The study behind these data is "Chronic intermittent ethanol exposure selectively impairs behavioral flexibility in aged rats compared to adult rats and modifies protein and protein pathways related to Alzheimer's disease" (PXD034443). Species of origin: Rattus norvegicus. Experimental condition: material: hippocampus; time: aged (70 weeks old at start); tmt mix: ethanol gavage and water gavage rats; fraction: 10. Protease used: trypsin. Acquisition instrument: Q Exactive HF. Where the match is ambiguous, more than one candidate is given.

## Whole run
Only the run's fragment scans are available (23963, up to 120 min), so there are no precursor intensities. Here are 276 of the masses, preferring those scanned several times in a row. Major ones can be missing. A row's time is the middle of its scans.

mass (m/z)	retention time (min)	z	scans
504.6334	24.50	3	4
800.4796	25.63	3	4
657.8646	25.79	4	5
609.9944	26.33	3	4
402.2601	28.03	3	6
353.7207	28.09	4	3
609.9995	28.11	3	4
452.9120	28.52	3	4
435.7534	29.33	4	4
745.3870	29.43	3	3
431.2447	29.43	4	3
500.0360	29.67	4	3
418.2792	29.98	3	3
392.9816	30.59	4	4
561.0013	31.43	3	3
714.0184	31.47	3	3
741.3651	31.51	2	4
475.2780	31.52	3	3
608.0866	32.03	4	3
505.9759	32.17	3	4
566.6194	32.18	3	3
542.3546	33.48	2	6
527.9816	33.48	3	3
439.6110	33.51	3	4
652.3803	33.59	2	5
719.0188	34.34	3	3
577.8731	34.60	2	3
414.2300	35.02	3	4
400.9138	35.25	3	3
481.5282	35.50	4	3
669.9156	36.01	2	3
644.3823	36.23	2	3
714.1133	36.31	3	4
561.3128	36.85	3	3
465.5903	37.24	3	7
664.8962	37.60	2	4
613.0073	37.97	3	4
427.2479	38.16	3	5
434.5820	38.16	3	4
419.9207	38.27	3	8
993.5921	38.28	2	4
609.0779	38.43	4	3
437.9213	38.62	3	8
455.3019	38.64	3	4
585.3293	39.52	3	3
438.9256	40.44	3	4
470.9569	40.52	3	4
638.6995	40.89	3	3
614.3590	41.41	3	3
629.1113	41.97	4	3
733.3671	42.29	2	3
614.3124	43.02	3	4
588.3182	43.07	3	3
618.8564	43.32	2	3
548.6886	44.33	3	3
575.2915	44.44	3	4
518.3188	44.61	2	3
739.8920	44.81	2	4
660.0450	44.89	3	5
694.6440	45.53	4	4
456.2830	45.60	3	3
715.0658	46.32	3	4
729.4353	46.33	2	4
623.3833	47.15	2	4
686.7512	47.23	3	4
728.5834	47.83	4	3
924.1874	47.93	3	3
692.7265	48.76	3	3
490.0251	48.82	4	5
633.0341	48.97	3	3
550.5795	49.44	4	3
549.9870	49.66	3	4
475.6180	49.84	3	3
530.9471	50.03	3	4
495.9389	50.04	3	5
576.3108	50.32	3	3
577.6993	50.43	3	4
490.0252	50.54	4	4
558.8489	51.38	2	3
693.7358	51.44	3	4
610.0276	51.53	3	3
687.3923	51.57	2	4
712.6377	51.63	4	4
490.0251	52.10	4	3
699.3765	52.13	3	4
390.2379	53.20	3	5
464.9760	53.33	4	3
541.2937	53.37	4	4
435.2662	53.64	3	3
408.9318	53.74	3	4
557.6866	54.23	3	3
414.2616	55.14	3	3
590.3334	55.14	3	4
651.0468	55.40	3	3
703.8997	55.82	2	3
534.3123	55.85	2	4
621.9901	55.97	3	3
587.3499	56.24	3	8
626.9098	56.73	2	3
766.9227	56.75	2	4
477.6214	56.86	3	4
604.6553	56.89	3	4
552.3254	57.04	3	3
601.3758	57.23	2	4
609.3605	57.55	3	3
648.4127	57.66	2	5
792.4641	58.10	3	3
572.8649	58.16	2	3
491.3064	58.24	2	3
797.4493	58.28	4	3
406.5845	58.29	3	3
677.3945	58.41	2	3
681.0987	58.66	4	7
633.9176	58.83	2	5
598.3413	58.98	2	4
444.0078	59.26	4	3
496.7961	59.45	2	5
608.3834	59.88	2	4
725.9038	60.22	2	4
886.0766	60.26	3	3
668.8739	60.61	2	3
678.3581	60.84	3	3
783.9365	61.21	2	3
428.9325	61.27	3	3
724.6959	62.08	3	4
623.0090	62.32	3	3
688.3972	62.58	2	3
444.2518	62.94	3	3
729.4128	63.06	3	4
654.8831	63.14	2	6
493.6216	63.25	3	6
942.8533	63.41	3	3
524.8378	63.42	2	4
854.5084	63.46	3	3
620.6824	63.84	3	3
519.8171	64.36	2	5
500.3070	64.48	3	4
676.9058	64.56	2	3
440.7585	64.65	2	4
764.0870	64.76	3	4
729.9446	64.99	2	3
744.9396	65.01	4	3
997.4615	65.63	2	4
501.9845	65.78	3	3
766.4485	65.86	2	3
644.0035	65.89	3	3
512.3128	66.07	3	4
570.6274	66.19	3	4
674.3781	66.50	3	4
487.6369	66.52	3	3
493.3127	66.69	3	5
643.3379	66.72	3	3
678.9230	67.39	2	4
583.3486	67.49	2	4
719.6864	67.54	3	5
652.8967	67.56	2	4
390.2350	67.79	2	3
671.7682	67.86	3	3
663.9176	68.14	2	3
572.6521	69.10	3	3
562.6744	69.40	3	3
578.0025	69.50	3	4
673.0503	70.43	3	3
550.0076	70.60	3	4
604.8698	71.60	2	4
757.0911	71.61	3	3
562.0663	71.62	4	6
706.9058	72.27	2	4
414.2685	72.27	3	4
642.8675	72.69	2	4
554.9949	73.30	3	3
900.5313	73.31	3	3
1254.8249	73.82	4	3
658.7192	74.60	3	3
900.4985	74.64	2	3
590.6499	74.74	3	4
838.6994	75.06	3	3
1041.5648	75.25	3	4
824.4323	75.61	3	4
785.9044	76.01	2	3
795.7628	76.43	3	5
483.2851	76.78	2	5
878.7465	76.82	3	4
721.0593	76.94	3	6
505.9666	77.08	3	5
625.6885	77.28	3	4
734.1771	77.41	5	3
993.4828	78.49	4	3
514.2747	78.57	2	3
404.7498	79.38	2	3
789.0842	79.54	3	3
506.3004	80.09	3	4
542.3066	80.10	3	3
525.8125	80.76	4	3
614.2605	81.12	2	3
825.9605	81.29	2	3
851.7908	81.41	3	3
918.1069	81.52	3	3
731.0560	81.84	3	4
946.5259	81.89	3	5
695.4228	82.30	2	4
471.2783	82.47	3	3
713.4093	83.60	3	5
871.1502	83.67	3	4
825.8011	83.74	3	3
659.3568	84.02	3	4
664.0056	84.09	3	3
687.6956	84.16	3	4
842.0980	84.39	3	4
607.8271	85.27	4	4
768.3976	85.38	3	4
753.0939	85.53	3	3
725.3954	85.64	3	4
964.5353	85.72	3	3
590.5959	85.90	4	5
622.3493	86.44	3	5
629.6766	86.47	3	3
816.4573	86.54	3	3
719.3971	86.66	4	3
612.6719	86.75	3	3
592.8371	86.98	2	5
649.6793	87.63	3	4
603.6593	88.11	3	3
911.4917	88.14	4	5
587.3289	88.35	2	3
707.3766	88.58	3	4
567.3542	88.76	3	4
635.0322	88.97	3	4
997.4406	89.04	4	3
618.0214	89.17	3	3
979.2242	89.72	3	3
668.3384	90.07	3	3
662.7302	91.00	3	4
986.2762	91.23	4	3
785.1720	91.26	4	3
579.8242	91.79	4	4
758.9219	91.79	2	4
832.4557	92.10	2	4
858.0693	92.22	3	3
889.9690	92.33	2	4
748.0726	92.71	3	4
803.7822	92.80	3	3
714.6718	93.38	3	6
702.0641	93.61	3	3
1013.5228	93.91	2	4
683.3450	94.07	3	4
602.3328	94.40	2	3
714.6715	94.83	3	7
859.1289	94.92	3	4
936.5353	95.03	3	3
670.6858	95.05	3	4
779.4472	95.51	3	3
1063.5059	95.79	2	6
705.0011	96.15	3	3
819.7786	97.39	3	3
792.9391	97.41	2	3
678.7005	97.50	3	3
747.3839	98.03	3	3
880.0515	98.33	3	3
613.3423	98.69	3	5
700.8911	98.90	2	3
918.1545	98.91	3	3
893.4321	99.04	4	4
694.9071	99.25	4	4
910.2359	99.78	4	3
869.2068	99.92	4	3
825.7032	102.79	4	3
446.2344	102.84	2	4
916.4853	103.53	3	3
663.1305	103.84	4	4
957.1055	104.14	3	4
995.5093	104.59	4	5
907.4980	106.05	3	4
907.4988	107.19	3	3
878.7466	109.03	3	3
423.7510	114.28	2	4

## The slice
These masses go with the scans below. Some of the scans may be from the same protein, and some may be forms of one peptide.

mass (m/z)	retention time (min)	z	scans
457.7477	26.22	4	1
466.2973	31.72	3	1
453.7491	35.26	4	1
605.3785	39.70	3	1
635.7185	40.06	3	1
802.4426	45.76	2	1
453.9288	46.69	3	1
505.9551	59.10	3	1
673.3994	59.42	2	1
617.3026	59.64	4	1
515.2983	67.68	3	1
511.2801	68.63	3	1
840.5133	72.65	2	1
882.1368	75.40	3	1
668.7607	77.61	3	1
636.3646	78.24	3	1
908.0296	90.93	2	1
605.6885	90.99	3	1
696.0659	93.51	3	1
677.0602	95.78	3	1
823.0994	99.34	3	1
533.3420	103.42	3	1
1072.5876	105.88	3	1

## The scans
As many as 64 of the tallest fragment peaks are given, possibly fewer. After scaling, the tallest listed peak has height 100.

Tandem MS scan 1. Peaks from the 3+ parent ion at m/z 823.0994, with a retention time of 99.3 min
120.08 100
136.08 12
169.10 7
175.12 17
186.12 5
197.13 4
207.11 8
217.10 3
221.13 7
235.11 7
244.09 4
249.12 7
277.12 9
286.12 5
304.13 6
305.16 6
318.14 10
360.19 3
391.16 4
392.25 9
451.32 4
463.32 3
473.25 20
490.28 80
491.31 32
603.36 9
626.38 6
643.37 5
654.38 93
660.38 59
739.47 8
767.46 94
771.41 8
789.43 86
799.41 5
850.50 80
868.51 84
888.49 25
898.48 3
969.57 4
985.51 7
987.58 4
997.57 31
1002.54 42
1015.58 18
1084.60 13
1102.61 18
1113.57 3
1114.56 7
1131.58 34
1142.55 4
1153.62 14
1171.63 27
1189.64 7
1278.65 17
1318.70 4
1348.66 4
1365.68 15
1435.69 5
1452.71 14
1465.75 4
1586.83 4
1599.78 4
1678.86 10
Plausible peptides:
1) [+304.2071]-SVYITFSSFENVEGLPAFR (0.99)
Protein: Lysosome membrane protein 2 (Scarb2, P27615)
Peak labels: 120.08 is imm F | 136.08 is imm Y | 169.10 is internal PA | 175.12 is y1 | 207.11 is internal FS-28 | 217.10 is internal FS-18 | 221.13 is internal TF-28 | 235.11 is internal FS | 244.09 is internal EN | 249.12 is internal TF | 277.12 is internal FE | 305.16 is y2-17 | 391.16 is internal FEN | 392.25 is b1 | 463.32 is a2 | 473.25 is y4-17 | 490.28 is y4 | 491.31 is b2 | 603.36 is y5 | 626.38 is a3 | 654.38 is b3 | 660.38 is y6 | 739.47 is a4 | 767.46 is b4 | 771.41 is y7-18 | 789.43 is y7 | 850.50 is b5-18 | 868.51 is b5 | 888.49 is y8 | 985.51 is y9-17 | 987.58 is a6 | 997.57 is b6-18 | 1002.54 is y9 | 1015.58 is b6 | 1084.60 is b7-18 | 1102.61 is b7 | 1113.57 is y10-18 | 1114.56 is y10-17 | 1131.58 is y10 | 1171.63 is b8-18 | 1189.64 is b8 | 1278.65 is y11 | 1318.70 is b9-18 | 1348.66 is y12-17 | 1365.68 is y12 | 1435.69 is y13-17 | 1452.71 is y13 | 1465.75 is b10 | 1599.78 is y14 | 1678.86 is b12

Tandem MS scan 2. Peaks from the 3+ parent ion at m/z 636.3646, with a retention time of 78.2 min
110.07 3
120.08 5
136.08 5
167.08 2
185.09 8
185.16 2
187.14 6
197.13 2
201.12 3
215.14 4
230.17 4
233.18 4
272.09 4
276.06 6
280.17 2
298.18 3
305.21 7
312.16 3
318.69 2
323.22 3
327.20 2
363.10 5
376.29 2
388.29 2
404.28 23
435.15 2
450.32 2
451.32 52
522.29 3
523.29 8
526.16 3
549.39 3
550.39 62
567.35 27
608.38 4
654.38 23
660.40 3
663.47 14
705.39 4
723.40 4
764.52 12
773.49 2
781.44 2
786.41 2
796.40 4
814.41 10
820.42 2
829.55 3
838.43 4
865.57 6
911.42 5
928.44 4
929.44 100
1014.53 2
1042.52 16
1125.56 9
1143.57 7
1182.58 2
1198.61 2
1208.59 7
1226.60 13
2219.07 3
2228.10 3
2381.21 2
Plausible peptides:
1) [+304.2071]-VYSC[+57.0215]DLTTLVK[+304.2071] (0.99)
Protein: Chimaerin (Chn3, A0ABK0KWI1)
Peak labels: 136.08 is imm Y | 187.14 is internal LT-28 | 197.13 is internal LT-18 | 215.14 is internal LT | 276.06 is internal C[+57.0215]D | 305.21 is whole tag | 363.10 is internal SC[+57.0215]D | 376.29 is a1 | 404.28 is b1 | 451.32 is y1 | 526.16 is internal YSC[+57.0215]D | 550.39 is y2 | 567.35 is b2 | 654.38 is b3 | 663.47 is y3 | 764.52 is y4 | 786.41 is a4 | 796.40 is b4-18 | 814.41 is b4 | 865.57 is y5 | 911.42 is b5-18 | 929.44 is b5 | 1014.53 is a6 | 1042.52 is b6 | 1125.56 is b7-18 | 1143.57 is b7 | 1226.60 is b8-18

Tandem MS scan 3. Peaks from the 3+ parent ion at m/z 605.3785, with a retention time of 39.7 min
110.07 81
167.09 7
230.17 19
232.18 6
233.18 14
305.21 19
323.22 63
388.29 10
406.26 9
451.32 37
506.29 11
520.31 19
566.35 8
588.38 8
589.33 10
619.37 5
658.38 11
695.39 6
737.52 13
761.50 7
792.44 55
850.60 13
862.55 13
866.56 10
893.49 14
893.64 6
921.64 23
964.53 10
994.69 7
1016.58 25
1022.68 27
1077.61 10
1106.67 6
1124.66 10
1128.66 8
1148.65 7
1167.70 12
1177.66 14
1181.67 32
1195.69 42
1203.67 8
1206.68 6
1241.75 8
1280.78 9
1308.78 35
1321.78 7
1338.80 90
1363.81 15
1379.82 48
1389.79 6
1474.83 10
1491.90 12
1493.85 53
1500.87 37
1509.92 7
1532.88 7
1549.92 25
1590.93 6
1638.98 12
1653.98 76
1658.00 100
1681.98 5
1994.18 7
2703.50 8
Plausible peptides:
1) [+304.2071]-K[+304.2071]LATPEDK[+304.2071] (0.99)
Protein: Septin-5 (Septin5, Q9JJM9)
Peak labels: 305.21 is whole tag | 451.32 is y1 | 566.35 is y2 | 695.39 is y3 | 737.52 is b1 | 792.44 is y4 | 850.60 is b2 | 893.49 is y5 | 893.64 is a3 | 921.64 is b3 | 964.53 is y6 | 994.69 is a4 | 1022.68 is b4 | 1077.61 is y7 | 1363.81 is b7

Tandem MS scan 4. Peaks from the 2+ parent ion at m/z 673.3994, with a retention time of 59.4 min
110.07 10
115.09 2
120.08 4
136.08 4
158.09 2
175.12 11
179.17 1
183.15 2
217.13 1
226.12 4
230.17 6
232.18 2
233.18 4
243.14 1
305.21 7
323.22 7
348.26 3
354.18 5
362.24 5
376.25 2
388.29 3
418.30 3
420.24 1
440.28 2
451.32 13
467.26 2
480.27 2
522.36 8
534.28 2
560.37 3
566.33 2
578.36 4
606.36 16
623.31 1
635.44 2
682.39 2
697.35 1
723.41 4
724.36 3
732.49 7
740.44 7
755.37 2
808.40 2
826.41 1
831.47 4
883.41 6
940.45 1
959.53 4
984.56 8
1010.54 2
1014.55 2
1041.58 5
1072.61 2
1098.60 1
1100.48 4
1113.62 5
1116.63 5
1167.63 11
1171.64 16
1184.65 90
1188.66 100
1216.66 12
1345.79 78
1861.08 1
Plausible peptides:
1) [+304.2071]-GPFPQQLVR (0.90)
Protein: Cadherin-4 (Cdh4, Q63149)
Peak labels: 120.08 is imm F | 158.09 is y1-17 | 175.12 is y1 | 305.21 is whole tag | 362.24 is b1 | 578.36 is a3 | 606.36 is b3 | 723.41 is y6-17 | 740.44 is y6 | 831.47 is b5 | 959.53 is b6 | 984.56 is y8 | 1072.61 is b7 | 1345.79 is precursor

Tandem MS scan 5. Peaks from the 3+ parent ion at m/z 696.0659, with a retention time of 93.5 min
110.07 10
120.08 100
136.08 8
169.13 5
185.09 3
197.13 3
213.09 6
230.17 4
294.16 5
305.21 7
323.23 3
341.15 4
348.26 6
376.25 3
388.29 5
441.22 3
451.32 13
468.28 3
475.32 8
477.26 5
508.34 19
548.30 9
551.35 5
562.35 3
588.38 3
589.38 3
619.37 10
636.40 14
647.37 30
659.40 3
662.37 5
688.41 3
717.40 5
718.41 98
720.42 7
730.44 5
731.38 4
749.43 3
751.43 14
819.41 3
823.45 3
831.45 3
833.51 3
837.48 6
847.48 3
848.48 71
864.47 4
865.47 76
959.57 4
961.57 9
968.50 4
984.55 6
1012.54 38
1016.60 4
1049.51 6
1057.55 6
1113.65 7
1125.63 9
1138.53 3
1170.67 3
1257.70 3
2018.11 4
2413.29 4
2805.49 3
Plausible peptides:
1) [+304.2071]-GDAVAFFILPDQGK[+304.2071] (0.99)
Protein: Serpin family A member 4 (Serpina4, A0ABK0LIE8)
Peak labels: 120.08 is imm F | 185.09 is internal PD-28 | 213.09 is internal PD | 305.21 is whole tag | 341.15 is internal PDQ | 451.32 is y1 | 477.26 is b2 | 508.34 is y2 | 548.30 is b3 | 619.37 is y3-17 | 636.40 is y3 | 647.37 is b4 | 718.41 is b5 | 751.43 is y4 | 831.45 is y5-17 | 837.48 is a6 | 848.48 is y5 | 865.47 is b6 | 961.57 is y6 | 984.55 is a7 | 1012.54 is b7 | 1125.63 is b8

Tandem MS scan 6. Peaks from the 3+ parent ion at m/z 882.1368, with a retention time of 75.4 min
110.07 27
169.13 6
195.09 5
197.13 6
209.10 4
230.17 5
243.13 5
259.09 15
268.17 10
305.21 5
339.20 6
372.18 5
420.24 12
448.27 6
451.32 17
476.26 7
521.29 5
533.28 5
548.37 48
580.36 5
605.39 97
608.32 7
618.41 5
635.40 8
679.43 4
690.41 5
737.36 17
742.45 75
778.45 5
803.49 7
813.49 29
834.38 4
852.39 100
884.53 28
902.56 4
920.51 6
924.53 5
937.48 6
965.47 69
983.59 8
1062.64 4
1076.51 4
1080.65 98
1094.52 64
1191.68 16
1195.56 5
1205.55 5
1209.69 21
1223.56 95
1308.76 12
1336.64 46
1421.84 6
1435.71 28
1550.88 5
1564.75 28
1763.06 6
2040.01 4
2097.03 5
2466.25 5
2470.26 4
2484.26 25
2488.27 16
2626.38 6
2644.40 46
Plausible peptides:
1) [+304.2071]-DTSEDIEELVEPVAAHGPK[+304.2071] (0.99)
Protein: 26S proteasome non-ATPase regulatory subunit 1 (Psmd1, O88761)
Peak labels: 110.07 is imm H | 169.13 is internal PV-28 | 195.09 is internal HG | 197.13 is internal PV | 209.10 is internal AH | 243.13 is internal IE | 259.09 is internal EE | 268.17 is internal PVA | 305.21 is whole tag | 339.20 is internal PVAA | 372.18 is internal IEE | 420.24 is b1 | 451.32 is y1 | 476.26 is internal PVAAH | 521.29 is b2 | 533.28 is internal PVAAHG | 548.37 is y2 | 605.39 is y3 | 608.32 is b3 | 737.36 is b4 | 742.45 is y4 | 813.49 is y5 | 834.38 is b5-18 | 852.39 is b5 | 884.53 is y6 | 937.48 is a6 | 965.47 is b6 | 983.59 is y7 | 1076.51 is b7-18 | 1080.65 is y8 | 1094.52 is b7 | 1191.68 is y9-18 | 1195.56 is a8 | 1205.55 is b8-18 | 1209.69 is y9 | 1223.56 is b8 | 1308.76 is y10 | 1336.64 is b9 | 1421.84 is y11 | 1435.71 is b10 | 1550.88 is y12 | 1564.75 is b11 | 2040.01 is b16 | 2097.03 is b17 | 2644.40 is precursor

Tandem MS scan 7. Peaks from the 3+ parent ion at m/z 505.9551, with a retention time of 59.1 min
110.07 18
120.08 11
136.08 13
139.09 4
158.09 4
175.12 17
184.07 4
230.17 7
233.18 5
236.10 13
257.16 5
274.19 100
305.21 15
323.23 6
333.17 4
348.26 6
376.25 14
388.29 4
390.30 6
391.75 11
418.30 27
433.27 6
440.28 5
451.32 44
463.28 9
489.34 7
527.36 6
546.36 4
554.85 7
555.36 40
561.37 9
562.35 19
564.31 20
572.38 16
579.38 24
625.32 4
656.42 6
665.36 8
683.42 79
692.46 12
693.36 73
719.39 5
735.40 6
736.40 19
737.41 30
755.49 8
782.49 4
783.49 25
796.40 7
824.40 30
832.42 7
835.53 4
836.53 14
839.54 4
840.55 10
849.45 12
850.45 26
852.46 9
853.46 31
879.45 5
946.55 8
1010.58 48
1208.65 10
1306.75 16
Plausible peptides:
1) [+304.2071]-MQEMLQK[+304.2071] (0.98)
Protein: Septin-5 (Septin5, Q9JJM9)
Peak labels: 305.21 is whole tag | 451.32 is y1 | 561.37 is y2-18 | 562.35 is y2-17 | 564.31 is b2 | 579.38 is y2 | 665.36 is a3 | 692.46 is y3 | 693.36 is b3 | 796.40 is a4 | 824.40 is b4

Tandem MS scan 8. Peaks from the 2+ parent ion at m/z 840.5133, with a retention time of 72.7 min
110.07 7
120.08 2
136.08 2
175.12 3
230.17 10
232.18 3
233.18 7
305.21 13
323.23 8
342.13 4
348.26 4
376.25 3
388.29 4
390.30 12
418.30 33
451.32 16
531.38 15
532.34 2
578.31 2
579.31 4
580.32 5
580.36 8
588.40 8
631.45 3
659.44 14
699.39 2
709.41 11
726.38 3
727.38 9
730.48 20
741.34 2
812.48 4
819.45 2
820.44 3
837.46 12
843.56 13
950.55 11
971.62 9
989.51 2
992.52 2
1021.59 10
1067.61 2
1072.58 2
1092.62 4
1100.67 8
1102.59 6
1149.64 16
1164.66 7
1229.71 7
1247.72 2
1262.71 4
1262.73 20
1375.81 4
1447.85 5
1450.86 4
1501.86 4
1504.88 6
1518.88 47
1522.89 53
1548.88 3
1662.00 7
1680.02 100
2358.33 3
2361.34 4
Plausible peptides:
1) [+304.2071]-LLGAALQEEK[+304.2071] (0.99)
Protein: Adenylyltransferase and sulfurtransferase MOCS3 (Mocs3, A0ABK0L1R3)
Peak labels: 305.21 is whole tag | 390.30 is a1 | 418.30 is b1 | 451.32 is y1 | 531.38 is b2 | 580.36 is y2 | 588.40 is b3 | 631.45 is a4 | 659.44 is b4 | 709.41 is y3 | 730.48 is b5 | 819.45 is y4-18 | 820.44 is y4-17 | 837.46 is y4 | 843.56 is b6 | 950.55 is y5 | 971.62 is b7 | 1021.59 is y6 | 1092.62 is y7 | 1100.67 is b8 | 1149.64 is y8 | 1229.71 is b9 | 1262.73 is y9 | 1680.02 is precursor

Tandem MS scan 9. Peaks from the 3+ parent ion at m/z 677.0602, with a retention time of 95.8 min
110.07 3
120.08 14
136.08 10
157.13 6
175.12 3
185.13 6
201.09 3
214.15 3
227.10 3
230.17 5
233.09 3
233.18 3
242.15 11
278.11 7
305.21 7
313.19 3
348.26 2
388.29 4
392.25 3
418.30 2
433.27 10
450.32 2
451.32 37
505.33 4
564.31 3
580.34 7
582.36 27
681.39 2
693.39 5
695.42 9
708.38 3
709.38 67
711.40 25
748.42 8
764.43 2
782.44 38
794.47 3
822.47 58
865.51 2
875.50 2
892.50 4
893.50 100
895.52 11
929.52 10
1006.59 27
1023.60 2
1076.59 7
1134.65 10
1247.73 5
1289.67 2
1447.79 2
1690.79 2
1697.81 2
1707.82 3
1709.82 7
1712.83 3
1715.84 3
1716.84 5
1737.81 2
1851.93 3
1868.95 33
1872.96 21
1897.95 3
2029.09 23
Plausible peptides:
1) [+304.2071]-QFELALQLAEMK[+304.2071] (0.99)
Protein: VPS39 subunit of HOPS complex (Vps39, A0A0G2KA50)
Peak labels: 120.08 is imm F | 157.13 is internal LA-28 | 185.13 is internal LA | 201.09 is internal AE | 214.15 is internal LQ-28 | 242.15 is internal LQ | 305.21 is whole tag | 313.19 is internal ALQ | 433.27 is b1 | 451.32 is y1 | 580.34 is b2 | 582.36 is y2 | 681.39 is a3 | 693.39 is y3-18 | 709.38 is b3 | 711.40 is y3 | 764.43 is y4-18 | 782.44 is y4 | 794.47 is a4 | 822.47 is b4 | 865.51 is a5 | 875.50 is b5-18 | 893.50 is b5 | 895.52 is y5 | 1006.59 is b6 | 1134.65 is b7 | 1247.73 is b8

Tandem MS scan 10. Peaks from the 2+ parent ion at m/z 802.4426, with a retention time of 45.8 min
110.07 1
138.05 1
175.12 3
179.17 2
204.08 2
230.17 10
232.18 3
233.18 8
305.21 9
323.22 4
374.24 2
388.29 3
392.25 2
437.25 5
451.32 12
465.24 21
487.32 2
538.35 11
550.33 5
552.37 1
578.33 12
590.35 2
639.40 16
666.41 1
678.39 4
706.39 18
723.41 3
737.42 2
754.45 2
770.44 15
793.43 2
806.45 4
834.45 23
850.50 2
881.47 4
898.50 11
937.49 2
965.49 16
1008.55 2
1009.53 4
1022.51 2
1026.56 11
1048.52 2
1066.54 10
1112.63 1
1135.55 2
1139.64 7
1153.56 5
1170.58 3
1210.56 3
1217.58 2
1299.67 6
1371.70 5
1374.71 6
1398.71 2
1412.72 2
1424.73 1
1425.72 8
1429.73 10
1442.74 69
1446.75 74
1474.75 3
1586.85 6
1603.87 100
Plausible peptides:
1) [+304.2071]-C[+57.0215]IQQMTSK[+304.2071] (0.99)
Protein: Septin-5 (Septin5, Q9JJM9)
Peak labels: 305.21 is whole tag | 437.25 is a1 | 451.32 is y1 | 465.24 is b1 | 538.35 is y2 | 550.33 is a2 | 578.33 is b2 | 639.40 is y3 | 678.39 is a3 | 706.39 is b3 | 770.44 is y4 | 793.43 is precursor-18^2+ | 806.45 is a4 | 834.45 is b4 | 881.47 is y5-17 | 898.50 is y5 | 937.49 is a5 | 965.49 is b5 | 1008.55 is y6-18 | 1009.53 is y6-17 | 1026.56 is y6 | 1048.52 is b6-18 | 1066.54 is b6 | 1135.55 is b7-18 | 1139.64 is y7 | 1153.56 is b7 | 1603.87 is precursor

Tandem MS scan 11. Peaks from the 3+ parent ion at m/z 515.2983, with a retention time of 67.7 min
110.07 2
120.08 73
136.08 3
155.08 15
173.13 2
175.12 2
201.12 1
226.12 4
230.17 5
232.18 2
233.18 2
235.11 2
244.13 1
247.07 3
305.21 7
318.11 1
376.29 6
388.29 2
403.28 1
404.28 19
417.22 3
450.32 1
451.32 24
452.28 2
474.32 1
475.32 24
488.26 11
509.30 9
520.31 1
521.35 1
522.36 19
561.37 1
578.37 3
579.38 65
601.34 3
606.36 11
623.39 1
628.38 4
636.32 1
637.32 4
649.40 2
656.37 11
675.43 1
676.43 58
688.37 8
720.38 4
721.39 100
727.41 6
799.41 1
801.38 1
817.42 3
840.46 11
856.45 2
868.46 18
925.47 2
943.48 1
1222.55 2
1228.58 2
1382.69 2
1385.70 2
Plausible peptides:
1) [+304.2071]-VAMDFPGAK[+304.2071] (0.99)
Protein: Aminomethyltransferase (Amt, Q5XI85)
Peak labels: 120.08 is imm F | 155.08 is internal PG | 226.12 is internal PGA | 247.07 is internal MD | 305.21 is whole tag | 318.11 is internal AMD | 376.29 is a1 | 404.28 is b1 | 451.32 is y1 | 475.32 is b2 | 522.36 is y2 | 561.37 is y3-18 | 579.38 is y3 | 606.36 is b3 | 676.43 is y4 | 721.39 is b4 | 840.46 is a5 | 868.46 is b5

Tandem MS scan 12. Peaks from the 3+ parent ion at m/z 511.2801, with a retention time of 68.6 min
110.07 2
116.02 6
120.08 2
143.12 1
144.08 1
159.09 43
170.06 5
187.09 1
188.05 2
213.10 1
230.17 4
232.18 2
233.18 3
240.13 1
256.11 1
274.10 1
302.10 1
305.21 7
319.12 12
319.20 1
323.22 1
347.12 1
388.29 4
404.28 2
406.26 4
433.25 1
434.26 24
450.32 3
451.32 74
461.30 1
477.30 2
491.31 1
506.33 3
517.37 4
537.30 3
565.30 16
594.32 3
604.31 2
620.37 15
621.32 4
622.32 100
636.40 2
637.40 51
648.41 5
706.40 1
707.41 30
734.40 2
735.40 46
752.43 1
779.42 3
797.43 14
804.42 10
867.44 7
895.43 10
Plausible peptides:
1) [+304.2071]-EMGLC[+57.0215]WK[+304.2071] (0.99)
Protein: N-acylneuraminate cytidylyltransferase (Cmas, P69060)
Peak labels: 159.09 is imm W | 305.21 is whole tag | 319.12 is internal C[+57.0215]W-28 | 319.20 is y2^2+ | 347.12 is internal C[+57.0215]W | 406.26 is a1 | 434.26 is b1 | 451.32 is y1 | 537.30 is a2 | 565.30 is b2 | 594.32 is a3 | 604.31 is b3-18 | 620.37 is y2-17 | 622.32 is b3 | 637.40 is y2 | 707.41 is a4 | 735.40 is b4 | 779.42 is y3-18 | 797.43 is y3 | 867.44 is a5 | 895.43 is b5

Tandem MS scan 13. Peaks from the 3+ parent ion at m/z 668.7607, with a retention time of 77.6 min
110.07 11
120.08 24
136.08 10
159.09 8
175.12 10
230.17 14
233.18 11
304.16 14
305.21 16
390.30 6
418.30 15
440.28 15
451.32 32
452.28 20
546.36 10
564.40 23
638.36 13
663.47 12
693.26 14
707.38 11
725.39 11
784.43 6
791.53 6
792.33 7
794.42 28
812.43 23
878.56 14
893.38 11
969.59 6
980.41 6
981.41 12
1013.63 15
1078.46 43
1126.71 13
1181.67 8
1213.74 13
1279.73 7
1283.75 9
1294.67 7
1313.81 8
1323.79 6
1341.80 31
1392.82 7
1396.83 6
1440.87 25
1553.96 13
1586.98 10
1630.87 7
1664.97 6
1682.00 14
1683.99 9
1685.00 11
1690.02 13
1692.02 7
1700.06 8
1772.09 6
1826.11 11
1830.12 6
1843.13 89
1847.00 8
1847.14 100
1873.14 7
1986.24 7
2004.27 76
Plausible peptides:
1) [+304.2071]-FEK[+304.2071]ISNIIK[+304.2071] (0.85)
Protein: Ras-related GTP-binding protein A (Rraga, Q63486) (or a close relative)
Peak labels: 120.08 is imm F | 305.21 is whole tag | 451.32 is y1 | 452.28 is b1 | 564.40 is y2 | 791.53 is y4 | 878.56 is y5 | 1013.63 is b3 | 1126.71 is b4 | 1213.74 is b5 | 1440.87 is b7 | 1553.96 is b8 | 2004.27 is precursor
Another precursor seems to contribute: [+304.2071]-FWSSLPSTVC[+57.0215]NDER [z=3] - 175.12 is y1 | 304.16 is y2 | 638.36 is b2 | 693.26 is y5 | 725.39 is b3 | 792.33 is y6 | 812.43 is b4 | 893.38 is y7 | 980.41 is y8

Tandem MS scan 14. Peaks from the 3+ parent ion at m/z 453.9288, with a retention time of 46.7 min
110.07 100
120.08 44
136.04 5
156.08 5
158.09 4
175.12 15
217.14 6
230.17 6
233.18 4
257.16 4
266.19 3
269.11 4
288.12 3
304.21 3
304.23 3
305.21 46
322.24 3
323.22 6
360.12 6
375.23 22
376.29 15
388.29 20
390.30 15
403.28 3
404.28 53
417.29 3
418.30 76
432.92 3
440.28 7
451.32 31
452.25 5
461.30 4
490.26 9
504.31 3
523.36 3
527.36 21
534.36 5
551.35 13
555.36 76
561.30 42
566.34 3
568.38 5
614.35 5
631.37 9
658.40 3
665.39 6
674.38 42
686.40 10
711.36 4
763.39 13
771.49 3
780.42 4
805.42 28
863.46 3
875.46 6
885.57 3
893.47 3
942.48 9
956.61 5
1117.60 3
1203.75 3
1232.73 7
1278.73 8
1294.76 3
Plausible peptides:
1) [+304.2071]-LHMIADTVR (0.99)
Protein: Rap guanine nucleotide exchange factor 5 (Rapgef5, P83900)
Peak labels: 110.07 is imm H | 158.09 is y1-17 | 175.12 is y1 | 257.16 is y2-17 | 269.11 is internal HM | 288.12 is internal ADT | 305.21 is whole tag | 375.23 is y3 | 390.30 is a1 | 418.30 is b1 | 490.26 is y4 | 527.36 is a2 | 555.36 is b2 | 561.30 is y5 | 658.40 is a3 | 674.38 is y6 | 686.40 is b3 | 805.42 is y7 | 942.48 is y8

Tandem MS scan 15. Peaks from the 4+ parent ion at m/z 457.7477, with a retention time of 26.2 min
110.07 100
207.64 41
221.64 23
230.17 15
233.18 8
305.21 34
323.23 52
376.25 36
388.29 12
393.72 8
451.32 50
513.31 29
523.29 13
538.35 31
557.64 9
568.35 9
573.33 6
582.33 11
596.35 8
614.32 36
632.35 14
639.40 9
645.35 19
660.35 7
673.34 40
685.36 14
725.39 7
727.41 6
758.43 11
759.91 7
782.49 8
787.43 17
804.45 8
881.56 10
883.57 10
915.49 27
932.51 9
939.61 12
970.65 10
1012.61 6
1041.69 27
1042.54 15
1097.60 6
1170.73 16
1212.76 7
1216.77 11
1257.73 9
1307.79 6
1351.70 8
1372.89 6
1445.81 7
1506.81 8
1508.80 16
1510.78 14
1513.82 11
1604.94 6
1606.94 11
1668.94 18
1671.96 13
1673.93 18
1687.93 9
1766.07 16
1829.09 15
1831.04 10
Compared with scan 10, the neutral mass is about 224.09 Da heavier. Shared peaks include that scan's y1, y2 and y3.
Plausible peptides:
1) [+304.2071]-AHC[+57.0215]IQQM[+15.9949]TSK[+304.2071] (0.99)
Protein: Septin-5 (Septin5, Q9JJM9)
Peak labels: 110.07 is imm H | 305.21 is whole tag | 376.25 is b1 | 393.72 is b4^2+ | 451.32 is y1 | 513.31 is b2 | 538.35 is y2 | 639.40 is y3 | 645.35 is a3 | 673.34 is b3 | 1042.54 is b6

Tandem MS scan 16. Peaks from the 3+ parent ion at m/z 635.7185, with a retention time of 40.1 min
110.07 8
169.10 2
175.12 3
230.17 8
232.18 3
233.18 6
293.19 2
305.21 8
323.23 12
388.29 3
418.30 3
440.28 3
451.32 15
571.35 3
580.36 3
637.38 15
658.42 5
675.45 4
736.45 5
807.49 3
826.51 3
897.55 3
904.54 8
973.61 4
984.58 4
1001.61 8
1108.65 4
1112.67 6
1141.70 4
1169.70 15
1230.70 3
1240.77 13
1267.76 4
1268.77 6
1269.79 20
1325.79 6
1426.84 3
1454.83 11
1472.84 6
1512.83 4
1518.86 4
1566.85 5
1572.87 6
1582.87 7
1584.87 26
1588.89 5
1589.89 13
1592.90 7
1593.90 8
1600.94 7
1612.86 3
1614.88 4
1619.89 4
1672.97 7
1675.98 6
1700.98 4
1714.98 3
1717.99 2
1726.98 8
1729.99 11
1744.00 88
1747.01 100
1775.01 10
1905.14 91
Plausible peptides:
1) [+304.2071]-LTRPAASPAVGEK[+304.2071] (0.99)
Protein: CLK4-associating serine/arginine rich protein (Clasrp, Q5HZB6)
Peak labels: 305.21 is whole tag | 418.30 is b1 | 451.32 is y1 | 580.36 is y2 | 637.38 is y3 | 658.42 is b3-17 | 675.45 is b3 | 736.45 is y4 | 807.49 is y5 | 826.51 is b5-17 | 897.55 is b6-17 | 904.54 is y6 | 973.61 is a7 | 984.58 is b7-17 | 1001.61 is b7 | 1141.70 is a9 | 1169.70 is b9 | 1230.70 is y10 | 1240.77 is a10 | 1268.77 is b10 | 1325.79 is b11 | 1426.84 is a12 | 1454.83 is b12 | 1905.14 is precursor

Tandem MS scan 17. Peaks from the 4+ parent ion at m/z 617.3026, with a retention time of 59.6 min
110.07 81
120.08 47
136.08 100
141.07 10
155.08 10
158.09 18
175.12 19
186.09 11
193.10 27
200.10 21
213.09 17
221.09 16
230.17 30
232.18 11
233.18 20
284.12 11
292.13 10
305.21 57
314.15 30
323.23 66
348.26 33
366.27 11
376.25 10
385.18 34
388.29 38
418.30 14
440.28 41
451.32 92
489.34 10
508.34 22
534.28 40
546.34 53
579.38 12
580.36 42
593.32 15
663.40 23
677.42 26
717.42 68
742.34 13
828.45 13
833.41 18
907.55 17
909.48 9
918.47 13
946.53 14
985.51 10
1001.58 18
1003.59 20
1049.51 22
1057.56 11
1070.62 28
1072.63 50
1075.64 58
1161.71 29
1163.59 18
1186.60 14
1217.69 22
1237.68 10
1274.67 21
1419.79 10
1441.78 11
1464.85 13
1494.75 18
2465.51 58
Plausible peptides:
1) NAQAIEDMVGYAQETQHEK[+304.2071] (0.99)
Protein: a variant or close relative of 26S proteasome non-ATPase regulatory subunit 1 (Psmd1, O88761)
Peak labels: 110.07 is imm H | 136.08 is imm Y | 158.09 is a2 | 186.09 is b2 | 292.13 is internal GYA | 305.21 is whole tag | 314.15 is b3 | 385.18 is b4 | 451.32 is y1 | 580.36 is y2 | 717.42 is y3 | 742.34 is b7 | 828.45 is y4-17 | 946.53 is y5 | 1057.56 is y6-18 | 1186.60 is y7-17 | 1274.67 is y8 | 1494.75 is y10

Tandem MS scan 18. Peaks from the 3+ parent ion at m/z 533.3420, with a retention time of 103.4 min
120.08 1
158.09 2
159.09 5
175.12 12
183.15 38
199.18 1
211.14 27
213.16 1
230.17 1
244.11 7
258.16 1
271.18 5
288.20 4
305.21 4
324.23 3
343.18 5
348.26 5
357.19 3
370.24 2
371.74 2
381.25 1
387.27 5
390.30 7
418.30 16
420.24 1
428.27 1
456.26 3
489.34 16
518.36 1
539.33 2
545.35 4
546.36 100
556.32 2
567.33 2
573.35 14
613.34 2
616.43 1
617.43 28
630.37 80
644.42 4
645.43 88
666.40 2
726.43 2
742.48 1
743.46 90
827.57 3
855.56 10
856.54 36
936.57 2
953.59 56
Plausible peptides:
1) [+304.2071]-LAGVPLIGWVLR (0.99)
Protein: N-acylneuraminate cytidylyltransferase (Cmas, P69060)
Peak labels: 158.09 is y1-17 | 159.09 is imm W | 175.12 is y1 | 183.15 is internal PL-28 | 211.14 is internal PL | 213.16 is internal VL | 244.11 is internal GW | 271.18 is y2-17 | 288.20 is y2 | 305.21 is whole tag | 324.23 is internal PLI | 343.18 is internal GWV | 357.19 is internal IGW | 370.24 is y3-17 | 381.25 is internal PLIG | 387.27 is y3 | 390.30 is a1 | 418.30 is b1 | 456.26 is internal IGWV | 489.34 is b2 | 518.36 is a3 | 546.36 is b3 | 556.32 is y4-17 | 567.33 is internal PLIGW | 573.35 is y4 | 613.34 is y5-17 | 617.43 is a4 | 630.37 is y5 | 645.43 is b4 | 666.40 is internal PLIGWV | 726.43 is y6-17 | 742.48 is b5 | 743.46 is y6 | 827.57 is a6 | 855.56 is b6 | 856.54 is y7 | 936.57 is y8-17 | 953.59 is y8

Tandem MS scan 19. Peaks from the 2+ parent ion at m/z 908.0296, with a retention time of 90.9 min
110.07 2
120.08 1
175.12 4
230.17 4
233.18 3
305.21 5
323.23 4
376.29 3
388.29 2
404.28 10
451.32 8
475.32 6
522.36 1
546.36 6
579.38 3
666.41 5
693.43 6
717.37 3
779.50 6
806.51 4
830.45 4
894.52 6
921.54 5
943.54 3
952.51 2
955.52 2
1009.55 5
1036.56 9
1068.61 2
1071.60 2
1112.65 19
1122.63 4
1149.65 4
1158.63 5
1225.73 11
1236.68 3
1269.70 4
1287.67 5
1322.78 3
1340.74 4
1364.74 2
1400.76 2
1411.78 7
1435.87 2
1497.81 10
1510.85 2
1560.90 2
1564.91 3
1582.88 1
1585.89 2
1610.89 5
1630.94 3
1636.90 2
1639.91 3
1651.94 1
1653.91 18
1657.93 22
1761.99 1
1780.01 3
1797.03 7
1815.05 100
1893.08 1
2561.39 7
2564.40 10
Plausible peptides:
1) [+304.2071]-VAAFLDDLSQK[+304.2071] (0.99)
Protein: Neurolysin, mitochondrial (Nln, P42676)
Peak labels: 120.08 is imm F | 305.21 is whole tag | 376.29 is a1 | 404.28 is b1 | 451.32 is y1 | 475.32 is b2 | 546.36 is b3 | 579.38 is y2 | 666.41 is y3 | 693.43 is b4 | 779.50 is y4 | 806.51 is b5 | 894.52 is y5 | 921.54 is b6 | 1009.55 is y6 | 1036.56 is b7 | 1122.63 is y7 | 1149.65 is b8 | 1236.68 is b9 | 1269.70 is y8 | 1340.74 is y9 | 1364.74 is b10 | 1411.78 is y10 | 1815.05 is precursor

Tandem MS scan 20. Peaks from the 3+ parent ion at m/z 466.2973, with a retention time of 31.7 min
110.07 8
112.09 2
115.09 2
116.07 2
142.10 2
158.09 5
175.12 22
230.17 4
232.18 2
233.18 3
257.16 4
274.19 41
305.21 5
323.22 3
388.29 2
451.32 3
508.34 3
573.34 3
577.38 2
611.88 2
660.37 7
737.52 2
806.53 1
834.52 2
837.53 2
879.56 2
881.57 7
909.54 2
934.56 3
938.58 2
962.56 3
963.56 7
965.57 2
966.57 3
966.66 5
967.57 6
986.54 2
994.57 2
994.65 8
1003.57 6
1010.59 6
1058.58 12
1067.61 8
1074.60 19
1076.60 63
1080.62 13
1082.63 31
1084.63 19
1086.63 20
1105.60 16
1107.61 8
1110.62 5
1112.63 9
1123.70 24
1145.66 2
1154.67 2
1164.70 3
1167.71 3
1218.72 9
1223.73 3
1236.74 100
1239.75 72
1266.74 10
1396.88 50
Plausible peptides:
1) [+304.2071]-K[+304.2071]SGIEVR (0.99)
Protein: N-acylneuraminate cytidylyltransferase (Cmas, P69060)
Peak labels: 112.09 is imm R-17 | 158.09 is y1-17 | 175.12 is y1 | 257.16 is y2-17 | 274.19 is y2 | 305.21 is whole tag | 573.34 is y5 | 611.88 is b6^2+ | 660.37 is y6 | 737.52 is b1 | 881.57 is b3 | 966.66 is a4 | 994.65 is b4 | 1123.70 is b5 | 1396.88 is precursor

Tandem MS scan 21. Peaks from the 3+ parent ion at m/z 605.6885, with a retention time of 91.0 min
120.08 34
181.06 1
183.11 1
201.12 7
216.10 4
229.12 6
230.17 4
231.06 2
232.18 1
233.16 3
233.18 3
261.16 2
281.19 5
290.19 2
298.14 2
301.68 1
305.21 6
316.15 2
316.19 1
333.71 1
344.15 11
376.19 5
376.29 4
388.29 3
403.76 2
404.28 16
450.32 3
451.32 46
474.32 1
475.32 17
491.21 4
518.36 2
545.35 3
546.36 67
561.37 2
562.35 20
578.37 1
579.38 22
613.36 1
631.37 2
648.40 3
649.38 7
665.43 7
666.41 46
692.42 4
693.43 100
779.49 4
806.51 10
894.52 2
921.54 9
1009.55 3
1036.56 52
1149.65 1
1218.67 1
Same neutral mass as scan 19, at another charge and at about the same time. Shared peaks include scan 19's b7, b8, y1, y2, y3, y4, y5 and y6.
Plausible peptides:
1) [+304.2071]-VAAFLDDLSQK[+304.2071] (0.99)
Protein: Neurolysin, mitochondrial (Nln, P42676)
Peak labels: 120.08 is imm F | 183.11 is internal LS-18 | 201.12 is internal LS | 216.10 is internal SQ | 229.12 is internal LD | 231.06 is internal DD | 233.16 is internal FL-28 | 261.16 is internal FL | 290.19 is y2^2+ | 298.14 is internal DLS-18 | 305.21 is whole tag | 316.15 is internal DLS | 333.71 is y3^2+ | 344.15 is internal LDD | 376.19 is internal FLD | 376.29 is a1 | 404.28 is b1 | 451.32 is y1 | 475.32 is b2 | 491.21 is internal FLDD | 518.36 is a3 | 546.36 is b3 | 561.37 is y2-18 | 562.35 is y2-17 | 579.38 is y2 | 648.40 is y3-18 | 649.38 is y3-17 | 665.43 is a4 | 666.41 is y3 | 693.43 is b4 | 779.49 is y4 | 806.51 is b5 | 894.52 is y5 | 921.54 is b6 | 1009.55 is y6 | 1036.56 is b7 | 1149.65 is b8 | 1218.67 is b9-18

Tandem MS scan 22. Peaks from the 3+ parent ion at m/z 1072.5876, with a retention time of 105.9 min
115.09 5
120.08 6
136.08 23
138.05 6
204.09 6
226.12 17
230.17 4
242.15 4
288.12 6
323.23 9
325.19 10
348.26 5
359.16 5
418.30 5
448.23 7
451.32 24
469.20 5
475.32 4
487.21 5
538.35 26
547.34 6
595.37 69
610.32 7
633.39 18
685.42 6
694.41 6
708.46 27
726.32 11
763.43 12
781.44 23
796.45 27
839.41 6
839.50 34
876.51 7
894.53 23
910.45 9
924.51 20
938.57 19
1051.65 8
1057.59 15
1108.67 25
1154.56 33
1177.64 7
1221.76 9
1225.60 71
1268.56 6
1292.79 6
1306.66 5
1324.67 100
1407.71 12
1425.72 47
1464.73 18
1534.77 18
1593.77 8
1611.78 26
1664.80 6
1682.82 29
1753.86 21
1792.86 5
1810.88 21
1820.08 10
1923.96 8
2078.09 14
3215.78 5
Plausible peptides:
1) [+304.2071]-TNLYQDDAVTGEAAGLALGLVMLGSK[+304.2071] (0.99)
Protein: 26S proteasome non-ATPase regulatory subunit 1 (Psmd1, O88761)
Peak labels: 136.08 is imm Y | 242.15 is internal AGL | 288.12 is internal TGE | 359.16 is internal TGEA | 451.32 is y1 | 538.35 is y2 | 595.37 is y3 | 633.39 is b3 | 708.46 is y4 | 796.45 is b4 | 839.50 is y5 | 924.51 is b5 | 938.57 is y6 | 1051.65 is y7 | 1108.67 is y8 | 1154.56 is b7 | 1221.76 is y9 | 1225.60 is b8 | 1292.79 is y10 | 1306.66 is b9-18 | 1324.67 is b9 | 1407.71 is b10-18 | 1425.72 is b10 | 1464.73 is b11-18 | 1593.77 is b12-18 | 1611.78 is b12 | 1664.80 is b13-18 | 1682.82 is b13 | 1753.86 is b14 | 1792.86 is b15-18 | 1810.88 is b15 | 1923.96 is b16

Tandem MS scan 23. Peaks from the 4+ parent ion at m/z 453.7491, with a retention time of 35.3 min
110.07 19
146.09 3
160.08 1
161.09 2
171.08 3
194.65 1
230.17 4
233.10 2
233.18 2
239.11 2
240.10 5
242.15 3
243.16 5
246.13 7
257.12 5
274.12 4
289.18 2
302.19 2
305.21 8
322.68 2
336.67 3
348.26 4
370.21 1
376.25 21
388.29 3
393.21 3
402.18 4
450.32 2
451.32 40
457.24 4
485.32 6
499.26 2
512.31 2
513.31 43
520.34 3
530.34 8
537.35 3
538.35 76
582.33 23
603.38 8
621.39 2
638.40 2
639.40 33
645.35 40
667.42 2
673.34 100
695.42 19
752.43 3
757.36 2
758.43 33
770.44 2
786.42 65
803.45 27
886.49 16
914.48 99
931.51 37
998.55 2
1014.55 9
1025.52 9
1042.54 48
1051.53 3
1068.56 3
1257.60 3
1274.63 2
Relative to scan 15, this peptide measures about 15.99 Da lighter. The peaks in common include scan 15's b1, b2, b3, b6, y1, y2 and y3.
Plausible peptides:
1) [+304.2071]-AHC[+57.0215]IQQMTSK[+304.2071] (0.99)
Protein: Septin-5 (Septin5, Q9JJM9)
Peak labels: 110.07 is imm H | 233.10 is internal MT | 242.15 is internal IQ | 246.13 is internal C[+57.0215]I-28 | 257.12 is internal QQ | 274.12 is internal C[+57.0215]I | 305.21 is whole tag | 348.26 is a1 | 370.21 is internal IQQ | 376.25 is b1 | 402.18 is internal C[+57.0215]IQ | 451.32 is y1 | 485.32 is a2 | 513.31 is b2 | 520.34 is y2-18 | 538.35 is y2 | 621.39 is y3-18 | 639.40 is y3 | 645.35 is a3 | 673.34 is b3 | 752.43 is y4-18 | 758.43 is a4 | 770.44 is y4 | 786.42 is b4 | 886.49 is a5 | 914.48 is b5 | 1014.55 is a6 | 1025.52 is b6-17 | 1042.54 is b6 | 1257.60 is b8-17 | 1274.63 is b8

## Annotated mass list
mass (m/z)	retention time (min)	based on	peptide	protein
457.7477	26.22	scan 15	[+304.2071]-AHC[+57.0215]IQQM[+15.9949]TSK[+304.2071]	Septin5
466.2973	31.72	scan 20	[+304.2071]-K[+304.2071]SGIEVR	Cmas
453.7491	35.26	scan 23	[+304.2071]-AHC[+57.0215]IQQMTSK[+304.2071]	Septin5
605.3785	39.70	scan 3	[+304.2071]-K[+304.2071]LATPEDK[+304.2071]	Septin5
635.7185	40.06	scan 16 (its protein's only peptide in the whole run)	[+304.2071]-LTRPAASPAVGEK[+304.2071]	Clasrp (rests on one peptide)
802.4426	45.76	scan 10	[+304.2071]-C[+57.0215]IQQMTSK[+304.2071]	Septin5
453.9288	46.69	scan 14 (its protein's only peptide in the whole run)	[+304.2071]-LHMIADTVR	Rapgef5 (rests on one peptide)
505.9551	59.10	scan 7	[+304.2071]-MQEMLQK[+304.2071]	Septin5
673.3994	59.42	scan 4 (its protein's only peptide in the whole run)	[+304.2071]-GPFPQQLVR	Cdh4 (rests on one peptide)
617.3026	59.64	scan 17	NAQAIEDMVGYAQETQHEK[+304.2071]	a variant or close relative of Psmd1
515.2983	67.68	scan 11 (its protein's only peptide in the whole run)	[+304.2071]-VAMDFPGAK[+304.2071]	Amt (rests on one peptide)
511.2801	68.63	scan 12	[+304.2071]-EMGLC[+57.0215]WK[+304.2071]	Cmas
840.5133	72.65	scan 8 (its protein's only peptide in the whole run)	[+304.2071]-LLGAALQEEK[+304.2071]	Mocs3 (rests on one peptide)
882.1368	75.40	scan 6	[+304.2071]-DTSEDIEELVEPVAAHGPK[+304.2071]	Psmd1
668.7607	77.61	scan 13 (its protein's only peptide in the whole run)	[+304.2071]-FEK[+304.2071]ISNIIK[+304.2071]	Rraga (or a close relative) (rests on one peptide)
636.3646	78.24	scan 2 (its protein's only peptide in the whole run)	[+304.2071]-VYSC[+57.0215]DLTTLVK[+304.2071]	Chn3 (rests on one peptide)
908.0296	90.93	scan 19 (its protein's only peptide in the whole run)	[+304.2071]-VAAFLDDLSQK[+304.2071]	Nln (rests on one peptide)
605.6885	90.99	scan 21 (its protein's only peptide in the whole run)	[+304.2071]-VAAFLDDLSQK[+304.2071]	Nln (rests on one peptide)
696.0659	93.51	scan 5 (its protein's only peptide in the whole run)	[+304.2071]-GDAVAFFILPDQGK[+304.2071]	Serpina4 (rests on one peptide)
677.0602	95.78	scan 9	[+304.2071]-QFELALQLAEMK[+304.2071]	Vps39
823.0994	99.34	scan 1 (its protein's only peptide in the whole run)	[+304.2071]-SVYITFSSFENVEGLPAFR	Scarb2 (rests on one peptide)
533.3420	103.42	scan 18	[+304.2071]-LAGVPLIGWVLR	Cmas
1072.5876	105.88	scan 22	[+304.2071]-TNLYQDDAVTGEAAGLALGLVMLGSK[+304.2071]	Psmd1

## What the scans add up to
- Scans 3, 7, 10, 15 and 23: 4 peptides of Septin-5 (Septin5, Q9JJM9). These scans cover residues 10-17, 309-318 and 355-361 of its 369 residues.
- Scans 6, 17 and 22: 3 peptides of 26S proteasome non-ATPase regulatory subunit 1 (Psmd1, O88761) or of its close relatives.
- Scans 12, 18 and 20: 3 peptides of N-acylneuraminate cytidylyltransferase (Cmas, P69060). These scans cover residues 64-75, 314-320 and 358-364 of its 432 residues.